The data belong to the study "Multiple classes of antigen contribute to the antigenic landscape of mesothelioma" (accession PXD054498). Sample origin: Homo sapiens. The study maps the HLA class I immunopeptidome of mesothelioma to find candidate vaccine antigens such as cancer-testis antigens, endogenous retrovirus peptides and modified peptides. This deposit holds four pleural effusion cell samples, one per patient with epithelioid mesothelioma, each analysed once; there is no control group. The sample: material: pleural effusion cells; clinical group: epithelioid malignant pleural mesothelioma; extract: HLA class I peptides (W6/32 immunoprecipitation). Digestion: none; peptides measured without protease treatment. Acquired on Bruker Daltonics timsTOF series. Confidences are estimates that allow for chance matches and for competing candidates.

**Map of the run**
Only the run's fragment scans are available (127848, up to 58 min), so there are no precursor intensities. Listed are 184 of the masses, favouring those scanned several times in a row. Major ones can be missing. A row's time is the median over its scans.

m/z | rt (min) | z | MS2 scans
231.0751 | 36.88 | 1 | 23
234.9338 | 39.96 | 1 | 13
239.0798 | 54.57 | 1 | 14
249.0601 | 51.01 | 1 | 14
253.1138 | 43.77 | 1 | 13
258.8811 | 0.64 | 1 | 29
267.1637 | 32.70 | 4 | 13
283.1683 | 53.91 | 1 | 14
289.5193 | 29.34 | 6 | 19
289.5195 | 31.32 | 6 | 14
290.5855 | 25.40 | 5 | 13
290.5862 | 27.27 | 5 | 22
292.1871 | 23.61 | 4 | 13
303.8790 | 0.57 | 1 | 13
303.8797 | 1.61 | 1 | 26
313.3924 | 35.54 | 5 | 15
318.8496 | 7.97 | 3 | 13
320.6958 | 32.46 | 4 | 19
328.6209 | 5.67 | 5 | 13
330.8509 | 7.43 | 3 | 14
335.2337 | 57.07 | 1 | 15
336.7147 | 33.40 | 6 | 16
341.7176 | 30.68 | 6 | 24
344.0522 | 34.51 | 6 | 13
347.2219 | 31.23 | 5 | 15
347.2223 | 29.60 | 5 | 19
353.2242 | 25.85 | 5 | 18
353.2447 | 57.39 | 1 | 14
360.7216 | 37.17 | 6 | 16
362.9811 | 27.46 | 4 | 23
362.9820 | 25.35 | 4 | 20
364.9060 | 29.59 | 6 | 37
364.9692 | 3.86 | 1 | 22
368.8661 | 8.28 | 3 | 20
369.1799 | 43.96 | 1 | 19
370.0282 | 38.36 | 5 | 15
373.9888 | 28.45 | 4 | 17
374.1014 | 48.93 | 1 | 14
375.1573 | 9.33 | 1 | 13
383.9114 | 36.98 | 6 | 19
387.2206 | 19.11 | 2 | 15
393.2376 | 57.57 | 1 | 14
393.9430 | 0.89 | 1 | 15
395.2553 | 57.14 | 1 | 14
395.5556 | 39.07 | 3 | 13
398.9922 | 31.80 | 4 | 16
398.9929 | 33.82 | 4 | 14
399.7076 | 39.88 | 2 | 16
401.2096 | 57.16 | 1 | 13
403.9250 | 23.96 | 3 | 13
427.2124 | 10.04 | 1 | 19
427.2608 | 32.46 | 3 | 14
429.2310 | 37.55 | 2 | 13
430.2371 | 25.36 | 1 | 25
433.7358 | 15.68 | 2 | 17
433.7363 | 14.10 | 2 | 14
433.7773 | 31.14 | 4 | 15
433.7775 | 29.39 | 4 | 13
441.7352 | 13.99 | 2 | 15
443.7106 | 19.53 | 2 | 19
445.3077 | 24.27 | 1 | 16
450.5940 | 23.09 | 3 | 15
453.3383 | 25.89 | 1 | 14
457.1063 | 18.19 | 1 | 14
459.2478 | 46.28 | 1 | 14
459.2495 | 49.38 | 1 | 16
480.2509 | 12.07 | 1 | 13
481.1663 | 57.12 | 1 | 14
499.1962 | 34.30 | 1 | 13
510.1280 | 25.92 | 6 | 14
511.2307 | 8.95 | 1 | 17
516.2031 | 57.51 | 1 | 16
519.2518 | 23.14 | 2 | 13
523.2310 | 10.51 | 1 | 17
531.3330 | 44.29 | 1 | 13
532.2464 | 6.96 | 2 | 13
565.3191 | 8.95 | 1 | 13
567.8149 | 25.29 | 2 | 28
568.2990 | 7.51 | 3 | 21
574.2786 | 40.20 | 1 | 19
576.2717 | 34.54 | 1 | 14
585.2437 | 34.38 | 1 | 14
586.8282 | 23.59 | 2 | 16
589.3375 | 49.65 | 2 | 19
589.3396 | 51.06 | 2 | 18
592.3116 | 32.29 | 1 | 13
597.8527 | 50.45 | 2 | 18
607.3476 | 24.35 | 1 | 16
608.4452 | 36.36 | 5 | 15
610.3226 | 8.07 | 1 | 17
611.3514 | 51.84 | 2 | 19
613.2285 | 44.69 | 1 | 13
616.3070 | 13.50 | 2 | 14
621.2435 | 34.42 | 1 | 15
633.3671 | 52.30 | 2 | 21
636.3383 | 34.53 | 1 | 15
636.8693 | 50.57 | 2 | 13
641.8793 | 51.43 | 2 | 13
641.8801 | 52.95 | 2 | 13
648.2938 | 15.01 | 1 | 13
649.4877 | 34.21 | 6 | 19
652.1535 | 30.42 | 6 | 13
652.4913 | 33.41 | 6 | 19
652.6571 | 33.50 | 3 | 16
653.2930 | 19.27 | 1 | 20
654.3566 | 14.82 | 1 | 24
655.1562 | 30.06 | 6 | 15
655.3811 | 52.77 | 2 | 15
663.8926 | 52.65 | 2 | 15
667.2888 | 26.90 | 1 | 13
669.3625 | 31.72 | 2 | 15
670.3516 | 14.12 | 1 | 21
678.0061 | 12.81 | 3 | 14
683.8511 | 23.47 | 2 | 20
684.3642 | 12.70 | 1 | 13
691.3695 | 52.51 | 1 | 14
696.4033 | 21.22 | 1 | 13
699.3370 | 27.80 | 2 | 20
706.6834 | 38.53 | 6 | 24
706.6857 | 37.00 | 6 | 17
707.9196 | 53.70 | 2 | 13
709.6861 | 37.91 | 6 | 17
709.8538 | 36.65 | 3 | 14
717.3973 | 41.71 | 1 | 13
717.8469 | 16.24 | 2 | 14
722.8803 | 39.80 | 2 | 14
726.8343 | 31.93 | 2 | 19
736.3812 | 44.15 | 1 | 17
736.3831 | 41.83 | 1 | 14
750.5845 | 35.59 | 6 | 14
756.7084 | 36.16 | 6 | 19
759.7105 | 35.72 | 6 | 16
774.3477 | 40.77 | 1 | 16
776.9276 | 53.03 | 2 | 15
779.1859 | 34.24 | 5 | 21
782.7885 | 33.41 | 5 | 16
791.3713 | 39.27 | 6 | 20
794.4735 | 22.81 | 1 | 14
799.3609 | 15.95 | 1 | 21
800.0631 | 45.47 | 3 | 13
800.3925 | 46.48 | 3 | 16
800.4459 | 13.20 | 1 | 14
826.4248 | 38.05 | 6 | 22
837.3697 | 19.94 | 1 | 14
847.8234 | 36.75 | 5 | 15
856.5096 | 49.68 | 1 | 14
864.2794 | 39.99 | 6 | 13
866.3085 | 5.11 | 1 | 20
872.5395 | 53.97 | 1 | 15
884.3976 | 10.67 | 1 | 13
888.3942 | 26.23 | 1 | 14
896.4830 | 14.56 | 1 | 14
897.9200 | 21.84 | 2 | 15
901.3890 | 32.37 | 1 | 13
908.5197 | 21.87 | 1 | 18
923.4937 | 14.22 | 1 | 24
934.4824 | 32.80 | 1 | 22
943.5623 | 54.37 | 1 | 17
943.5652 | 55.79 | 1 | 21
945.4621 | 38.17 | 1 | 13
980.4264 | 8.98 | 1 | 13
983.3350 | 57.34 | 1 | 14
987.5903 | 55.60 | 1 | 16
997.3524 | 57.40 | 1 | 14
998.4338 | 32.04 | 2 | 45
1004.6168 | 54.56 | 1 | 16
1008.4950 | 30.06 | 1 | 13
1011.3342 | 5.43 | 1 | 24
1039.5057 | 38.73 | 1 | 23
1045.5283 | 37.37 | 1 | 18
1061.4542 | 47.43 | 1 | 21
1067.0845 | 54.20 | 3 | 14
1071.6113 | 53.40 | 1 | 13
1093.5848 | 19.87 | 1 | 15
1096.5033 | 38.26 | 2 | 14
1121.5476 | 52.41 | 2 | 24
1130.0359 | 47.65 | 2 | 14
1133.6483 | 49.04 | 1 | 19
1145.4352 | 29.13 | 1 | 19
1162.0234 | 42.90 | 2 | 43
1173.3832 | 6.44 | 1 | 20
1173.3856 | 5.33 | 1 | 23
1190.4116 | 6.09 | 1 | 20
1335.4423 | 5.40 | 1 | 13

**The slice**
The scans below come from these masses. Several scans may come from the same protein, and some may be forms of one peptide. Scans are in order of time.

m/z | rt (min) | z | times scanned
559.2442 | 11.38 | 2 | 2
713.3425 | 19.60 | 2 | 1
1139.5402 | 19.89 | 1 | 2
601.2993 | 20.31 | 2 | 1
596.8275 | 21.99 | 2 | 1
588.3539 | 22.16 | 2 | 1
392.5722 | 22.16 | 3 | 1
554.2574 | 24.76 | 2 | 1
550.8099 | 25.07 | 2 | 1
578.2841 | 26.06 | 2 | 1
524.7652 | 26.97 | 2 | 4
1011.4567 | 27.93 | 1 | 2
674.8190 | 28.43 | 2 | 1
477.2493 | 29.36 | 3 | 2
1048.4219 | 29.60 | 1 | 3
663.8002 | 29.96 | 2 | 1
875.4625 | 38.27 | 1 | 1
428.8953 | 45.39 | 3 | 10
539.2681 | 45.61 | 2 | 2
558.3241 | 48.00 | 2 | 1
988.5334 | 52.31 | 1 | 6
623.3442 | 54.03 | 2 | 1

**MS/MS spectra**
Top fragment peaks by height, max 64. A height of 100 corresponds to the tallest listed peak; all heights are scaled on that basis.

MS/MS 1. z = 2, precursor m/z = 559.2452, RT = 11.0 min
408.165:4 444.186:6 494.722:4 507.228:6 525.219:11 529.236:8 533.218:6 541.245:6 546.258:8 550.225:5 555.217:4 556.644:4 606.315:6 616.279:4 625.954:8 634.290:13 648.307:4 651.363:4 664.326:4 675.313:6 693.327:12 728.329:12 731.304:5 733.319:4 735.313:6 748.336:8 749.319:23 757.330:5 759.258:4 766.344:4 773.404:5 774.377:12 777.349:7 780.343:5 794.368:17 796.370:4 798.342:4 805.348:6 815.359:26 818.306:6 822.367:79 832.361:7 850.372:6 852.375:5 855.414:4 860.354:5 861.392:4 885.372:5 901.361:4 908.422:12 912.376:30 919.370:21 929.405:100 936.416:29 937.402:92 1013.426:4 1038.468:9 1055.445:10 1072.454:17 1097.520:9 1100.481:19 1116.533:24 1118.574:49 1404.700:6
Match: STNSRFENY
Reliability: 0.99
Next best: n/a
Fragment annotation:
m/z 529.24: b5-NH3
m/z 546.26: b5
m/z 675.31: b6-H2O
m/z 693.33: b6
m/z 728.33: y5
m/z 794.37: a7
m/z 798.34: y6-NH3
m/z 805.35: b7-NH3
m/z 815.36: y6
m/z 822.37: b7
m/z 908.42: a8
m/z 912.38: y7-NH3
m/z 929.41: y7
m/z 936.42: b8
m/z 1013.43: y8-NH3

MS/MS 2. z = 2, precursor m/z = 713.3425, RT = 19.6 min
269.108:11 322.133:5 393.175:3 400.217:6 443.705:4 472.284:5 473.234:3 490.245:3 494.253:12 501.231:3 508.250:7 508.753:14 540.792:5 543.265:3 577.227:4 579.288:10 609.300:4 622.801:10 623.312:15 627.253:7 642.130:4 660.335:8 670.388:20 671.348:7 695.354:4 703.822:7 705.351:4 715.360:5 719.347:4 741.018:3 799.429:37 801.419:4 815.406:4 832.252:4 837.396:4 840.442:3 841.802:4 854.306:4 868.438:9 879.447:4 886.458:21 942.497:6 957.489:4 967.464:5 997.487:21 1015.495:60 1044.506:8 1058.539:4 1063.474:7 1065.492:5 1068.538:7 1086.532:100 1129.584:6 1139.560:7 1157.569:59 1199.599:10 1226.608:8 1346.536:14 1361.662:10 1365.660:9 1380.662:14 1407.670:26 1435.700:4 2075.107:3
Match: AELRTVESEAASY
Reliability: 0.99
Next best: n/a
Fragment annotation:
m/z 269.11: y2
m/z 322.13: y3-H2O
m/z 393.18: y4-H2O
m/z 400.22: b7^2
m/z 508.25: b9^2
m/z 579.29: b11^2
m/z 622.80: b12^2
m/z 627.25: y6
m/z 670.39: b6
m/z 799.43: b7
m/z 868.44: b8-H2O
m/z 886.46: b8
m/z 997.49: b9-H2O
m/z 1015.50: b9
m/z 1058.54: a10
m/z 1068.54: b10-H2O
m/z 1086.53: b10
m/z 1129.58: a11
m/z 1139.56: b11-H2O
m/z 1157.57: b11
m/z 1226.61: b12-H2O

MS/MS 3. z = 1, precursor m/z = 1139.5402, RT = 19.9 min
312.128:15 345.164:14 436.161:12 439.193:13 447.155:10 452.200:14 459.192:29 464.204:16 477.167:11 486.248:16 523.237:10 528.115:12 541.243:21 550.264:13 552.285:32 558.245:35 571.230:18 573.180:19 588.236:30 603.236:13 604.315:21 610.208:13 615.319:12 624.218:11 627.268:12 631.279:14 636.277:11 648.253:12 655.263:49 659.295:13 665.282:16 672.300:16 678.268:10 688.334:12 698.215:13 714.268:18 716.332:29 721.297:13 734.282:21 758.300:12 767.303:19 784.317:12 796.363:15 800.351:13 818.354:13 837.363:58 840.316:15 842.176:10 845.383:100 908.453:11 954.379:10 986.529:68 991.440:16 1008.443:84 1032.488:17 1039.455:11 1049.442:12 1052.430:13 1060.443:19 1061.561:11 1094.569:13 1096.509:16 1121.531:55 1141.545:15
Match: TEIDEKEYI
Reliability: 0.99
Next best: n/a
Fragment annotation:
m/z 459.19: b4
m/z 486.25: int IDEK
m/z 552.29: y4
m/z 588.24: b5
m/z 688.33: a6
m/z 716.33: b6
m/z 796.36: y6
m/z 845.38: b7
m/z 991.44: b8-NH3
m/z 1008.44: b8
m/z 1121.53: prec-H2O

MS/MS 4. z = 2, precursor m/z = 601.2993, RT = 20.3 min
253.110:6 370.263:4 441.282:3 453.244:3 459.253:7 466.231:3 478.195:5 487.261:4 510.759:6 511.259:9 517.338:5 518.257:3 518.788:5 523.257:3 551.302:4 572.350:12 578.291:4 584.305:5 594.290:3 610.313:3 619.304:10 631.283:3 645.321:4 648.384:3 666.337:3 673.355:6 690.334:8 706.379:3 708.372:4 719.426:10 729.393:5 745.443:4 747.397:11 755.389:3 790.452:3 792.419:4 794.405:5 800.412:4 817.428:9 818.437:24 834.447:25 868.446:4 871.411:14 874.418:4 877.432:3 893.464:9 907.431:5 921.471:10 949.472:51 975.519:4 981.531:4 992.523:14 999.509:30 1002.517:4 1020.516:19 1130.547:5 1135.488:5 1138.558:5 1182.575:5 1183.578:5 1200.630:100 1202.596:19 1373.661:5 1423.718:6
Match: AMKKIFDDAY
Reliability: 0.99
Next best: n/a
Fragment annotation:
m/z 466.23: b8-H2O^2
m/z 510.76: b9^2
m/z 517.34: int KKIF
m/z 572.35: b5
m/z 719.43: b6
m/z 817.43: b7-NH3
m/z 834.45: b7
m/z 871.41: y7
m/z 921.47: a8
m/z 949.47: b8
m/z 992.52: a9
m/z 999.51: y8
m/z 1020.52: b9
m/z 1130.55: y9

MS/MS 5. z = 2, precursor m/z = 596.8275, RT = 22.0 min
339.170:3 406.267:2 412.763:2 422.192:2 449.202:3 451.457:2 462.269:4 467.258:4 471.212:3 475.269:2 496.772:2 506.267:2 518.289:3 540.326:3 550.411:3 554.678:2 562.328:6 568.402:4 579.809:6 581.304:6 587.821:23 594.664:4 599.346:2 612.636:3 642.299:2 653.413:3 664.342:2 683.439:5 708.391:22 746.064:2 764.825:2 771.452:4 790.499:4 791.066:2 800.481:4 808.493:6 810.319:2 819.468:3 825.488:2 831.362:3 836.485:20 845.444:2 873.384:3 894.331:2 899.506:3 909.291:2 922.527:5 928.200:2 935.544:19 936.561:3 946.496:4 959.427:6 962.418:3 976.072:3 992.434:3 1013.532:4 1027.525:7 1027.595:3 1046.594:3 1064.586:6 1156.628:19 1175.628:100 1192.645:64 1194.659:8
Match: QEVKLKVDSF
Reliability: 0.99
Next best: n/a
Fragment annotation:
m/z 339.17: b3-H2O
m/z 449.20: y4-H2O
m/z 462.27: b8-NH3^2
m/z 467.26: b4-H2O
m/z 587.82: prec-H2O^2
m/z 708.39: y6
m/z 808.49: b7-NH3
m/z 819.47: y7-NH3
m/z 825.49: b7
m/z 836.49: y7
m/z 922.53: b8-H2O
m/z 935.54: y8
m/z 936.56: y8+i
m/z 1027.60: b9
m/z 1046.59: y9-H2O
m/z 1064.59: y9
m/z 1192.65: prec

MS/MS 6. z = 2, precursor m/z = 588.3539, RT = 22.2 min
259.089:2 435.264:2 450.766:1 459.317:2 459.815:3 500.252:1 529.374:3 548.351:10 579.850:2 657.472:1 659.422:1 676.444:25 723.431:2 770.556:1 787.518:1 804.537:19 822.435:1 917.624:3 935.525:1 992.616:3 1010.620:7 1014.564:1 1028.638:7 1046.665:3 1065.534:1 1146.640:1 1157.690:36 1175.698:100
Match: EEIKKIIRF
Reliability: 0.99
Next best: n/a
Fragment annotation:
m/z 259.09: b2
m/z 435.26: y3
m/z 459.32: y7^2
m/z 548.35: y4
m/z 579.85: prec-NH3^2
m/z 659.42: y5-NH3
m/z 676.44: y5
m/z 723.43: b6-H2O
m/z 787.52: y6-NH3
m/z 804.54: y6
m/z 917.62: y7
m/z 992.62: b8-H2O
m/z 1010.62: b8
m/z 1028.64: y8-H2O
m/z 1046.67: y8
m/z 1175.70: prec

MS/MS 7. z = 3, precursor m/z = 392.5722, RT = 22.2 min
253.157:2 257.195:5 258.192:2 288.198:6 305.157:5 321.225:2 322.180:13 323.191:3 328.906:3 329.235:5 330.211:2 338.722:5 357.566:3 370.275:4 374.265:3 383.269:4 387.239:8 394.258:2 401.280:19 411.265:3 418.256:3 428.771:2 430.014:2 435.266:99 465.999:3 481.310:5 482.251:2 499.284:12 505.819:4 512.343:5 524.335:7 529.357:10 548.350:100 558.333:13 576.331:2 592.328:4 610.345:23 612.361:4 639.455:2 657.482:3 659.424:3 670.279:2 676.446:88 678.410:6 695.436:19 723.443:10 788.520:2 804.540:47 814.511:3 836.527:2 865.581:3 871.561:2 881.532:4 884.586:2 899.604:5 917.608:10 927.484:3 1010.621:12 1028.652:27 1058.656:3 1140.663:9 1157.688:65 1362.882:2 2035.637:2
The same neutral mass as scan 6, in a different charge state and at about the same time. Recurring here: that scan's b8, y3, y4, y5, y6 and y7.
Match: EEIKKIIRF
Reliability: 0.99
Next best: n/a
Fragment annotation:
m/z 257.20: int KK
m/z 305.16: y2-NH3
m/z 322.18: y2
m/z 330.21: y5-NH3^2
m/z 338.72: y5^2
m/z 370.28: int IKK
m/z 383.27: int IIR
m/z 394.26: y6-NH3^2
m/z 435.27: y3
m/z 482.25: b4-H2O
m/z 505.82: b8^2
m/z 548.35: y4
m/z 610.35: b5-H2O
m/z 659.42: y5-NH3
m/z 676.45: y5
m/z 723.44: b6-H2O
m/z 804.54: y6
m/z 836.53: b7-H2O
m/z 917.61: y7
m/z 1010.62: b8
m/z 1028.65: y8-H2O

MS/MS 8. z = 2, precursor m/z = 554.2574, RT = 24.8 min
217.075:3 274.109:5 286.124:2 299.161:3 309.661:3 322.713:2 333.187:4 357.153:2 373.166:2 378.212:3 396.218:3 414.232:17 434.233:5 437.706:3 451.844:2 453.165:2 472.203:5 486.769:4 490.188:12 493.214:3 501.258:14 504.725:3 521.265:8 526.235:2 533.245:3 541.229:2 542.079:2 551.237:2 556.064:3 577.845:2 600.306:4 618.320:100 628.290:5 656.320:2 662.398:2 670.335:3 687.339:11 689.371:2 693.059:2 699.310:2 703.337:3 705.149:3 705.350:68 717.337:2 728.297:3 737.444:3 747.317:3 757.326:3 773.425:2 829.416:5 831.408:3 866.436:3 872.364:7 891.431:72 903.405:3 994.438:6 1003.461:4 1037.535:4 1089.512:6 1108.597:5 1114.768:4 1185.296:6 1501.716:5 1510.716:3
Match: SEWSPSTKW
Reliability: 0.99
Next best: n/a
Fragment annotation:
m/z 217.08: b2
m/z 309.66: y5^2
m/z 333.19: y2
m/z 373.17: int SPST
m/z 414.23: int PSTK
m/z 434.23: y3
m/z 437.71: y7-NH3^2
m/z 490.19: b4
m/z 521.27: y4
m/z 600.31: y5-H2O
m/z 618.32: y5
m/z 687.34: y6-H2O
m/z 705.35: y6
m/z 891.43: y7
m/z 903.41: b8

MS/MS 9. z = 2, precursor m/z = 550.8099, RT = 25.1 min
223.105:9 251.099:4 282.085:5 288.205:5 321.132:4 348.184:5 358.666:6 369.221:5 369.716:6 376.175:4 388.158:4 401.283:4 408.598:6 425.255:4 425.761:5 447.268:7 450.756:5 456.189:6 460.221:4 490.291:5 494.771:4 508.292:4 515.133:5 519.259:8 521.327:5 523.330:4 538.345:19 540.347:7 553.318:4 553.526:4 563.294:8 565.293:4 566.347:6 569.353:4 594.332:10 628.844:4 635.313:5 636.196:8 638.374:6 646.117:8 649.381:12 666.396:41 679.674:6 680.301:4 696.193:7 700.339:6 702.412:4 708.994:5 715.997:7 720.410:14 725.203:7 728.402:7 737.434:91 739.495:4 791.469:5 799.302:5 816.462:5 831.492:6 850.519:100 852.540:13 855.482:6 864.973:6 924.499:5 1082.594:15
Match: SYLAQHIRI
Reliability: 0.50
Next best: SYLAQHLRI, 0.50
Fragment annotation for the leading candidate:
m/z 223.11: a2
m/z 251.10: b2
m/z 288.21: y2
m/z 348.18: int YLA
m/z 369.22: y6^2
m/z 401.28: y3
m/z 425.76: y7^2
m/z 521.33: y4-NH3
m/z 538.35: y4
m/z 649.38: y5-NH3
m/z 666.40: y5
m/z 700.34: b6
m/z 720.41: y6-NH3
m/z 737.43: y6
m/z 850.52: y7

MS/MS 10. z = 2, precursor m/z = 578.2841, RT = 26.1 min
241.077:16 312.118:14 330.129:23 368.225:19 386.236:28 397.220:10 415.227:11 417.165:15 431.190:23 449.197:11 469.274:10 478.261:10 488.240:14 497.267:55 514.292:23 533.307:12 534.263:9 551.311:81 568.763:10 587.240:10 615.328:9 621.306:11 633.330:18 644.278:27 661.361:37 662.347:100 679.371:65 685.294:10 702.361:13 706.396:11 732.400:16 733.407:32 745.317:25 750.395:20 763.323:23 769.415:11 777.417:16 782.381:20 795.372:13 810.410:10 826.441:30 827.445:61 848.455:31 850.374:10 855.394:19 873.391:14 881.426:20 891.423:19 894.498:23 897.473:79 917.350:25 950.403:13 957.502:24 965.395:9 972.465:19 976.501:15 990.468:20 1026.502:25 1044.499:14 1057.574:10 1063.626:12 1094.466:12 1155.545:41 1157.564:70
Match: EEAFQGTKVF
Reliability: 0.99
Next best: n/a
Fragment annotation:
m/z 241.08: b2-H2O
m/z 312.12: b3-H2O
m/z 330.13: b3
m/z 386.24: int GTKV
m/z 415.23: int QGTK
m/z 533.31: y5-H2O
m/z 551.31: y5
m/z 587.24: b5-H2O
m/z 644.28: b6-H2O
m/z 661.36: y6-H2O
m/z 662.35: y6-NH3
m/z 679.37: y6
m/z 745.32: b7-H2O
m/z 763.32: b7
m/z 826.44: y7
m/z 873.39: b8-H2O
m/z 891.42: b8
m/z 897.47: y8
m/z 972.47: b9-H2O
m/z 990.47: b9
m/z 1026.50: y9
m/z 1155.55: prec

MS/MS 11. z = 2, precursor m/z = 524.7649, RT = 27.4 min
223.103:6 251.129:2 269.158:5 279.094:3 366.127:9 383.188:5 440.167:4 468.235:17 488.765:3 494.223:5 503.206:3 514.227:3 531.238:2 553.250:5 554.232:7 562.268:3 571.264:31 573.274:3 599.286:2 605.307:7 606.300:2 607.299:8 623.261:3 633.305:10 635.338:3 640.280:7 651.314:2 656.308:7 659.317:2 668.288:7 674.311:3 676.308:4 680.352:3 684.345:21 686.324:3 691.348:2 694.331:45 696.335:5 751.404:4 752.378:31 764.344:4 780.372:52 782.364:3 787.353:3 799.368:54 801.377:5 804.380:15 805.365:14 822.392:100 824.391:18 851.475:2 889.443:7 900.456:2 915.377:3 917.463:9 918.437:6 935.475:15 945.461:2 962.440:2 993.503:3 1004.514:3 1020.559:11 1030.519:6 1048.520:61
Match: no reliable match
Some peaks fit a peptide that may have been co-isolated: SYDLGMNHL (2+), giving y2 269.16, b3 366.13, y5 571.26, y6 684.35, y7 799.37, y8 962.44

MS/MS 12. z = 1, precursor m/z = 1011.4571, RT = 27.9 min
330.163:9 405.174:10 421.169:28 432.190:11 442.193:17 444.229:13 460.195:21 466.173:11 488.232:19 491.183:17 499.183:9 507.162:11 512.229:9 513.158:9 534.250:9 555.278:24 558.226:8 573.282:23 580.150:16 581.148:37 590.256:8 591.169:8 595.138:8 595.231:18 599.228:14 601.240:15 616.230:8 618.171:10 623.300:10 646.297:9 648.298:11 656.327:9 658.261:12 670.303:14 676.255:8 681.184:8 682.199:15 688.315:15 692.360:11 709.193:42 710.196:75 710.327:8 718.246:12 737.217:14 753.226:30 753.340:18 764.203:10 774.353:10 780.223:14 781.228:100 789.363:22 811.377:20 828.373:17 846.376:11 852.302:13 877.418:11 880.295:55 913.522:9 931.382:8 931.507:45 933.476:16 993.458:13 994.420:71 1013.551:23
Match: AETSALDTGF
Reliability: 0.99
Next best: n/a
Fragment annotation:
m/z 330.16: int LDT
m/z 421.17: y4-H2O
m/z 442.19: b5-H2O
m/z 460.20: b5
m/z 534.25: y5-H2O
m/z 555.28: b6-H2O
m/z 573.28: b6
m/z 623.30: y6
m/z 670.30: b7-H2O
m/z 688.32: b7
m/z 710.33: y7
m/z 789.36: b8
m/z 811.38: y8
m/z 828.37: b9-H2O
m/z 846.38: b9
m/z 993.46: prec-H2O
m/z 994.42: prec-NH3

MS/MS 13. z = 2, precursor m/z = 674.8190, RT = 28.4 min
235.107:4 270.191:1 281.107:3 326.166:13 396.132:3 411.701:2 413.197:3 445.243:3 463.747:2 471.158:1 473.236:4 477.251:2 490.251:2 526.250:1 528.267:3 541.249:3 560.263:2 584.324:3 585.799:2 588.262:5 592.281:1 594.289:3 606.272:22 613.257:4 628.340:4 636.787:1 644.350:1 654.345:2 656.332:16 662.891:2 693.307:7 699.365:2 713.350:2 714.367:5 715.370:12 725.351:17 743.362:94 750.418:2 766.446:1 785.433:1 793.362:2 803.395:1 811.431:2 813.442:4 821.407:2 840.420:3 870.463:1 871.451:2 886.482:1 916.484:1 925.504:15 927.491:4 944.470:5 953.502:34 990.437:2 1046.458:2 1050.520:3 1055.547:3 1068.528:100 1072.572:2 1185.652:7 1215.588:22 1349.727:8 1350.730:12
Match: LREEGASPLDFD
Reliability: 0.99
Next best: n/a
Fragment annotation:
m/z 270.19: b2
m/z 281.11: y2
m/z 326.17: int PLD
m/z 396.13: y3
m/z 411.70: b8-H2O^2
m/z 413.20: int SPLD
m/z 473.24: int PLDF
m/z 477.25: b9^2
m/z 526.25: b10-NH3^2
m/z 528.27: b4
m/z 588.26: y5-H2O
m/z 606.27: y5
m/z 628.34: a6
m/z 656.33: b6
m/z 693.31: y6
m/z 715.37: a7
m/z 725.35: b7-H2O
m/z 743.36: b7
m/z 840.42: b8
m/z 925.50: a9
m/z 953.50: b9
m/z 1050.52: b10-H2O
m/z 1068.53: b10
m/z 1215.59: b11

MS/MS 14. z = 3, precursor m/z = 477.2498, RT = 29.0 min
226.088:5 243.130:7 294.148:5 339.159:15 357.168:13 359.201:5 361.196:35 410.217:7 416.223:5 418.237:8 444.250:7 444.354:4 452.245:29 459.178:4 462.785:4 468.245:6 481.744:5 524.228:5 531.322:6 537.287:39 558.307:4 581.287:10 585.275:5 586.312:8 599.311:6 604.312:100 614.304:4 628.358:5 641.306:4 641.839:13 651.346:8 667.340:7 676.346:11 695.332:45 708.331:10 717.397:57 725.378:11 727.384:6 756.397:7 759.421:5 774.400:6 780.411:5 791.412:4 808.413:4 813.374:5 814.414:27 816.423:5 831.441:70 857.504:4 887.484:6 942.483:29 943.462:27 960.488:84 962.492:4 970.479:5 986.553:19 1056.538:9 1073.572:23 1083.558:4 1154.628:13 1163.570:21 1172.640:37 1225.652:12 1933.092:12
Match: QEVLENLKDRW
Reliability: 0.99
Next best: n/a
Fragment annotation:
m/z 243.13: int LE
m/z 294.15: y4-NH3^2
m/z 339.16: b3-H2O
m/z 357.17: b3
m/z 359.20: y5^2
m/z 361.20: y2
m/z 416.22: y6^2
m/z 452.25: b4-H2O
m/z 537.29: y8^2
m/z 581.29: b5-H2O
m/z 586.31: y4-H2O
m/z 599.31: b5
m/z 604.31: y4
m/z 651.35: y10^2
m/z 695.33: b6-H2O
m/z 717.40: y5
m/z 808.41: b7-H2O
m/z 814.41: y6-NH3
m/z 831.44: y6
m/z 942.48: y7-H2O
m/z 943.46: y7-NH3
m/z 960.49: y7
m/z 1056.54: y8-NH3
m/z 1073.57: y8
m/z 1154.63: y9-H2O
m/z 1172.64: y9
m/z 1225.65: b10

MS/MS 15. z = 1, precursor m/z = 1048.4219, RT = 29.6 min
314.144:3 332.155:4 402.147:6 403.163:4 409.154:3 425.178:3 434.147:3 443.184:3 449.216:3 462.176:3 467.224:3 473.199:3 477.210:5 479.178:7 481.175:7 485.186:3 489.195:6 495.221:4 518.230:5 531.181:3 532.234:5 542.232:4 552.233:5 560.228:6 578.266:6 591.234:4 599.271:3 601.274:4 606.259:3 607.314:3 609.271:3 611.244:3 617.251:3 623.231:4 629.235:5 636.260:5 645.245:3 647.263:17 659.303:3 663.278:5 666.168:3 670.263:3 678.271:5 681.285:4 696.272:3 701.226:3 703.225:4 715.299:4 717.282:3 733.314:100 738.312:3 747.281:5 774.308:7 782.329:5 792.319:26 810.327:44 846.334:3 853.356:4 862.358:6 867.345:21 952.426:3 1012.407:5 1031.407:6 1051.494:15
Match: GEEPFSYGY
Reliability: 0.99
Next best: n/a
Fragment annotation:
m/z 314.14: int PFS-H2O
m/z 332.16: int PFS
m/z 489.20: y4
m/z 495.22: int PFSY
m/z 532.23: a5
m/z 552.23: int PFSYG
m/z 560.23: b5
m/z 636.26: y5
m/z 647.26: b6
m/z 715.30: y6-H2O
m/z 733.31: y6
m/z 782.33: a7
m/z 792.32: b7-H2O
m/z 810.33: b7
m/z 862.36: y7
m/z 867.35: b8

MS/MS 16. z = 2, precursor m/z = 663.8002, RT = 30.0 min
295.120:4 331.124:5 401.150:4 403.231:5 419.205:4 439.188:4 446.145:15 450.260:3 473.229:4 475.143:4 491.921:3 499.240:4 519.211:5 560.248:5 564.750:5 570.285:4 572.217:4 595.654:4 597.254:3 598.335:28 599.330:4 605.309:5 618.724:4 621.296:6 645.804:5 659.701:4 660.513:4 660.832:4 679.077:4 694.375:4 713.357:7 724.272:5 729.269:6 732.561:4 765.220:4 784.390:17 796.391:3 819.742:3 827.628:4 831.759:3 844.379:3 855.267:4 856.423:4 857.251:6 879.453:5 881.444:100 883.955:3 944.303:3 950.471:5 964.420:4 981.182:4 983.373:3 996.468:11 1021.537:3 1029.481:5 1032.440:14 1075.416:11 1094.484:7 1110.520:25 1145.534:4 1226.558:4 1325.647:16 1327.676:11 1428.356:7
Match: SENDPADFRIY
Reliability: 0.99
Next best: n/a
Fragment annotation:
m/z 331.12: b3
m/z 419.21: int DFR
m/z 446.15: b4
m/z 564.75: b10-NH3^2
m/z 598.34: y4
m/z 599.33: y4+i
m/z 713.36: y5
m/z 729.27: b7
m/z 784.39: y6
m/z 881.44: y7
m/z 996.47: y8
m/z 1032.44: b9
m/z 1110.52: y9
m/z 1145.53: b10

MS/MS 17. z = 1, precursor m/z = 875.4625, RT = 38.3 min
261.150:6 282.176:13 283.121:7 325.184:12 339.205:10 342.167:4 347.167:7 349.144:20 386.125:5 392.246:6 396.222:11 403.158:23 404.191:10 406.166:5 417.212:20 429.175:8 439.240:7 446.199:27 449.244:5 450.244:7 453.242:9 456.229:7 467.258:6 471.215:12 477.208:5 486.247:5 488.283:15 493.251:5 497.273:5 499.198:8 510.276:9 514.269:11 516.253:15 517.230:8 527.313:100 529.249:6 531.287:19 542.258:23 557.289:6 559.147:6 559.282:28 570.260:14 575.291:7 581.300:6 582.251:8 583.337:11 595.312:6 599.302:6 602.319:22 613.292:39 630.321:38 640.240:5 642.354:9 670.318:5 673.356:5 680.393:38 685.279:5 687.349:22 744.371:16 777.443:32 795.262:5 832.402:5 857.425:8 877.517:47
Match: AYNPLAGGL
Reliability: 0.98
Next best: n/a
Fragment annotation:
m/z 282.18: int PLA
m/z 325.18: int NPL
m/z 339.21: int PLAG
m/z 349.14: b3
m/z 396.22: int NPLA
m/z 429.18: b4-NH3
m/z 446.20: b4
m/z 527.31: y6
m/z 531.29: a5
m/z 542.26: b5-NH3
m/z 559.28: b5
m/z 602.32: a6
m/z 613.29: b6-NH3
m/z 630.32: b6
m/z 670.32: b7-NH3
m/z 687.35: b7
m/z 744.37: b8
m/z 857.43: prec-H2O

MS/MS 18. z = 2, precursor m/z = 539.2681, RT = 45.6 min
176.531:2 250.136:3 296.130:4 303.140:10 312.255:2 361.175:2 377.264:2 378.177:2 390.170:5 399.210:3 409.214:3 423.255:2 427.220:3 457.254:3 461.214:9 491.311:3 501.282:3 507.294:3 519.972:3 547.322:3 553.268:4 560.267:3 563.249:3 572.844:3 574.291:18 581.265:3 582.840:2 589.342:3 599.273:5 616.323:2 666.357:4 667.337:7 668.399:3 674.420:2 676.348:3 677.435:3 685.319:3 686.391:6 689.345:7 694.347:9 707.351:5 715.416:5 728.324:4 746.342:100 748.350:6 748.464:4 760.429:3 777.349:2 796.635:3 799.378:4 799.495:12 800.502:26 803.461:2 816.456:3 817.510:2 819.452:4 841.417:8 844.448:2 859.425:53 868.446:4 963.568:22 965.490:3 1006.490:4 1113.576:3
Match: AFIGDLASHF
Reliability: 0.99
Next best: n/a
Fragment annotation:
m/z 296.13: int ASH
m/z 303.14: y2
m/z 390.17: y3
m/z 409.21: int LASH
m/z 461.21: y4
m/z 574.29: y5
m/z 689.35: y6
m/z 728.32: y7-H2O
m/z 746.34: y7
m/z 841.42: y8-H2O
m/z 859.43: y8
m/z 1006.49: y9

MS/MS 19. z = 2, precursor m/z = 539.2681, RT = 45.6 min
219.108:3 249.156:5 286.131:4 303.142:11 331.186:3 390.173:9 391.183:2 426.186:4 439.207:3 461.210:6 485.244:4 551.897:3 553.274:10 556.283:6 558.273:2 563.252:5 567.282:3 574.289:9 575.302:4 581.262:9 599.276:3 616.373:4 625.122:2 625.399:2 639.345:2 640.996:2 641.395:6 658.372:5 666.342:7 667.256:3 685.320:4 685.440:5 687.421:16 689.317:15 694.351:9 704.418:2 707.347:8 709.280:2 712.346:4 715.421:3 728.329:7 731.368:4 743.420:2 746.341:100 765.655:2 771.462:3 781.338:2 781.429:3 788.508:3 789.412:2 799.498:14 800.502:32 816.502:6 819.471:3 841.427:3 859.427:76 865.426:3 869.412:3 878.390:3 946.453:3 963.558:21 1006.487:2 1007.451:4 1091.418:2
Same precursor as scan 18 and at about the same time. Shared peaks include that scan's y2, y3, y4, y5, y7, y8 and y9.
Match: AFIGDLASHF
Reliability: 0.99
Next best: n/a
Fragment annotation:
m/z 219.11: b2
m/z 303.14: y2
m/z 390.17: y3
m/z 391.18: y3+i
m/z 461.21: y4
m/z 556.28: y5-H2O
m/z 574.29: y5
m/z 575.30: y5+i
m/z 689.32: y6
m/z 728.33: y7-H2O
m/z 746.34: y7
m/z 859.43: y8
m/z 1006.49: y9

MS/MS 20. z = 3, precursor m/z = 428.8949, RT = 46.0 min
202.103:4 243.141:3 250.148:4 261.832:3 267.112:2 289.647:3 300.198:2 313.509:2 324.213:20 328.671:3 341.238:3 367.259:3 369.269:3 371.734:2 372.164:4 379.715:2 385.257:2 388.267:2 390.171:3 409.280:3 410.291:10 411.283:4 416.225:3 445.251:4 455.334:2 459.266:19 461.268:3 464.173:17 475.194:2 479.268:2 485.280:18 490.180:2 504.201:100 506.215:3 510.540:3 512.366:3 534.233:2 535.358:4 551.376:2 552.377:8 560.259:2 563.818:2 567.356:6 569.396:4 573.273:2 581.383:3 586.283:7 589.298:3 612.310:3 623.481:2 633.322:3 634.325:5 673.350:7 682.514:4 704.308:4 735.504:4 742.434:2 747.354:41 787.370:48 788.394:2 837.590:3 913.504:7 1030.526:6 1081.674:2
Match: none found

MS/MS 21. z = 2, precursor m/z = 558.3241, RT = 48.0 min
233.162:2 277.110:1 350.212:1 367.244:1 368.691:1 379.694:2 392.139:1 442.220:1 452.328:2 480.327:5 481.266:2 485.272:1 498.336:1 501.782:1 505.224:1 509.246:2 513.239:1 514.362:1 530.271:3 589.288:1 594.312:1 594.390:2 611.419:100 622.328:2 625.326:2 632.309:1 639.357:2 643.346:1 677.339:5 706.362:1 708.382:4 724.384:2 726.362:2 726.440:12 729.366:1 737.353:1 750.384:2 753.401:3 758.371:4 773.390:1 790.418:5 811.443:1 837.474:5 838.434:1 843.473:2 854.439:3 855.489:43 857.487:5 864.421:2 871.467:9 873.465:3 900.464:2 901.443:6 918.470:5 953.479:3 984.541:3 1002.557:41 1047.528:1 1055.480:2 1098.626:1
Match: IFEDPRLIL
Reliability: 0.99
Next best: n/a
Fragment annotation:
m/z 233.16: a2
m/z 367.24: int PRL
m/z 379.69: b6^2
m/z 392.14: int FED
m/z 480.33: int PRLI
m/z 501.78: y8^2
m/z 505.22: b4
m/z 514.36: y4
m/z 594.39: y5-NH3
m/z 611.42: y5
m/z 726.44: y6
m/z 758.37: b6
m/z 837.47: y7-H2O
m/z 843.47: a7
m/z 854.44: b7-NH3
m/z 855.49: y7
m/z 871.47: b7
m/z 984.54: b8
m/z 1002.56: y8

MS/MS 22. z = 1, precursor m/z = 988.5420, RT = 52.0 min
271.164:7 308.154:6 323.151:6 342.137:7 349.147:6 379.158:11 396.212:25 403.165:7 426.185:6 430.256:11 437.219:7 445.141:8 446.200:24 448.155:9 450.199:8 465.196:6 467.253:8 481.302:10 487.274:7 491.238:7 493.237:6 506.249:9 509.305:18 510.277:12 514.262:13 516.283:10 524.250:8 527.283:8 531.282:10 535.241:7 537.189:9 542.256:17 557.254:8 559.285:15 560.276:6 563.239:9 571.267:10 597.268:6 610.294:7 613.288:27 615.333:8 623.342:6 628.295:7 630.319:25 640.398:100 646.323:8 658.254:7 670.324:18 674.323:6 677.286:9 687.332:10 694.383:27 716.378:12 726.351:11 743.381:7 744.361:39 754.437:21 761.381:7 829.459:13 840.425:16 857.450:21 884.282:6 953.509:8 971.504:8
Compared with scan 17, the neutral mass is about 113.08 Da heavier. The peaks in common include that scan's b3, b4, b5, b6 and b8. Moved by the same mass: scan 17's y6 to 640.40 (y7 here).
Match: AYNPLAGGLL
Reliability: 0.99
Next best: n/a
Fragment annotation:
m/z 349.15: b3
m/z 430.26: y5
m/z 446.20: b4
m/z 509.31: int PLAGGL
m/z 531.28: a5
m/z 542.26: b5-NH3
m/z 559.29: b5
m/z 613.29: b6-NH3
m/z 630.32: b6
m/z 640.40: y7
m/z 687.33: b7
m/z 726.35: b8-H2O
m/z 744.36: b8
m/z 754.44: y8
m/z 829.46: a9
m/z 840.43: b9-NH3
m/z 857.45: b9
m/z 971.50: prec-NH3

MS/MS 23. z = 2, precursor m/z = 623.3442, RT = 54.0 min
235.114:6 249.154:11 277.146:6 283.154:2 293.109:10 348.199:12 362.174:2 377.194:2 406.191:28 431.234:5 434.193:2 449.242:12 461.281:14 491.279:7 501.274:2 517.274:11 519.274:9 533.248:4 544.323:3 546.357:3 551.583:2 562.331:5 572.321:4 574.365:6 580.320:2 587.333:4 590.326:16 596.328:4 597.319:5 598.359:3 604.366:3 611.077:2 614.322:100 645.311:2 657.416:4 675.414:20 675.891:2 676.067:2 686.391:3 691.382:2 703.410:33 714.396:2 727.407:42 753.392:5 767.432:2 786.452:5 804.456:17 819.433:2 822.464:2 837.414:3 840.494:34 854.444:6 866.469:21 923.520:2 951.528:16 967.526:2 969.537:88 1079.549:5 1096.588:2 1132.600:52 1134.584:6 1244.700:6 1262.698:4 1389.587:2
Match: IYELLPHITF
Reliability: 0.99
Next best: n/a
Fragment annotation:
m/z 235.11: int PH
m/z 249.15: a2
m/z 277.15: b2
m/z 293.11: int YE
m/z 348.20: int LPH
m/z 406.19: b3
m/z 449.24: int PHIT
m/z 461.28: int LLPH
m/z 491.28: a4
m/z 501.27: b4-H2O
m/z 517.27: y4
m/z 519.27: b4
m/z 596.33: y5-H2O
m/z 614.32: y5
m/z 727.41: y6
m/z 822.46: y7-H2O
m/z 840.49: y7
m/z 866.47: b7
m/z 951.53: y8-H2O
m/z 969.54: y8
m/z 1132.60: y9

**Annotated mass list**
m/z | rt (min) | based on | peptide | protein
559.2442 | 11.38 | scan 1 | STNSRFENY | HNRNPUL1
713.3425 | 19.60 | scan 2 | AELRTVESEAASY | PSME3
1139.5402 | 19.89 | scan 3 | TEIDEKEYI | PSME3
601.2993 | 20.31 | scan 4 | AMKKIFDDAY | NSF
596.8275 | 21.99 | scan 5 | QEVKLKVDSF | PSME3
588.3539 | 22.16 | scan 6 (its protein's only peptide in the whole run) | EEIKKIIRF | SULT1B1 (rests on one peptide)
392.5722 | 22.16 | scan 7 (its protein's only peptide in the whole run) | EEIKKIIRF | SULT1B1 (rests on one peptide)
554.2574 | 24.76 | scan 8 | SEWSPSTKW | IL4R
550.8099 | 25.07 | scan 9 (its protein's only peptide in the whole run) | SYLAQHIRI (I or L uncertain) | ZNF384 (or a close relative) (rests on one peptide)
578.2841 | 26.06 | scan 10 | EEAFQGTKVF | PSME3
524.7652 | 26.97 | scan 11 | unassigned | -
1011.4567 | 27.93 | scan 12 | AETSALDTGF | IL16
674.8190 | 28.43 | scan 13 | LREEGASPLDFD | NSF
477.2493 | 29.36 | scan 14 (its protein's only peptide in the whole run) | QEVLENLKDRW | SDF4 (rests on one peptide)
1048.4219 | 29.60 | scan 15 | GEEPFSYGY | HNRNPUL1
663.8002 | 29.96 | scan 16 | SENDPADFRIY | IL4R
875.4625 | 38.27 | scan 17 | AYNPLAGGL | AKR7A2 (or a close relative)
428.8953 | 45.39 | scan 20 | unassigned | -
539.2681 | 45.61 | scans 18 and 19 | AFIGDLASHF | SLC8A1
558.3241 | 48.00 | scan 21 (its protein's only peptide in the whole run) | IFEDPRLIL | INTS15 (rests on one peptide)
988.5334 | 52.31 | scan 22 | AYNPLAGGLL | AKR7A2 (or a close relative)
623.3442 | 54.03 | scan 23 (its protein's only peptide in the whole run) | IYELLPHITF | EIF4E3 (rests on one peptide)

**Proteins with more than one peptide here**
- Scans 1 and 15: 2 peptides of Heterogeneous nuclear ribonucleoprotein U-like protein 1 (HNRNPUL1, Q9BUJ2). These scans cover residues 296-304 and 311-319 of its 856 residues.
- Scans 2, 3, 5 and 10: 4 peptides of Proteasome activator complex subunit 3 (PSME3, P61289). These scans cover residues 9-18, 93-102, 163-175 and 207-215 of its 254 residues.
- Scans 4 and 13: 2 peptides of Vesicle-fusing ATPase (NSF, P46459). These scans cover residues 584-593 and 733-744 of its 744 residues.
- Scans 8 and 16: 2 peptides of Interleukin-4 receptor subunit alpha (IL4R, P24394). These scans cover residues 165-175 and 213-221 of its 825 residues.
- Scans 17 and 22: 2 peptides of Aflatoxin B1 aldehyde reductase member 2 (AKR7A2, O43488). These scans cover residues 224-233 of its 359 residues. Each could also come from a close relative.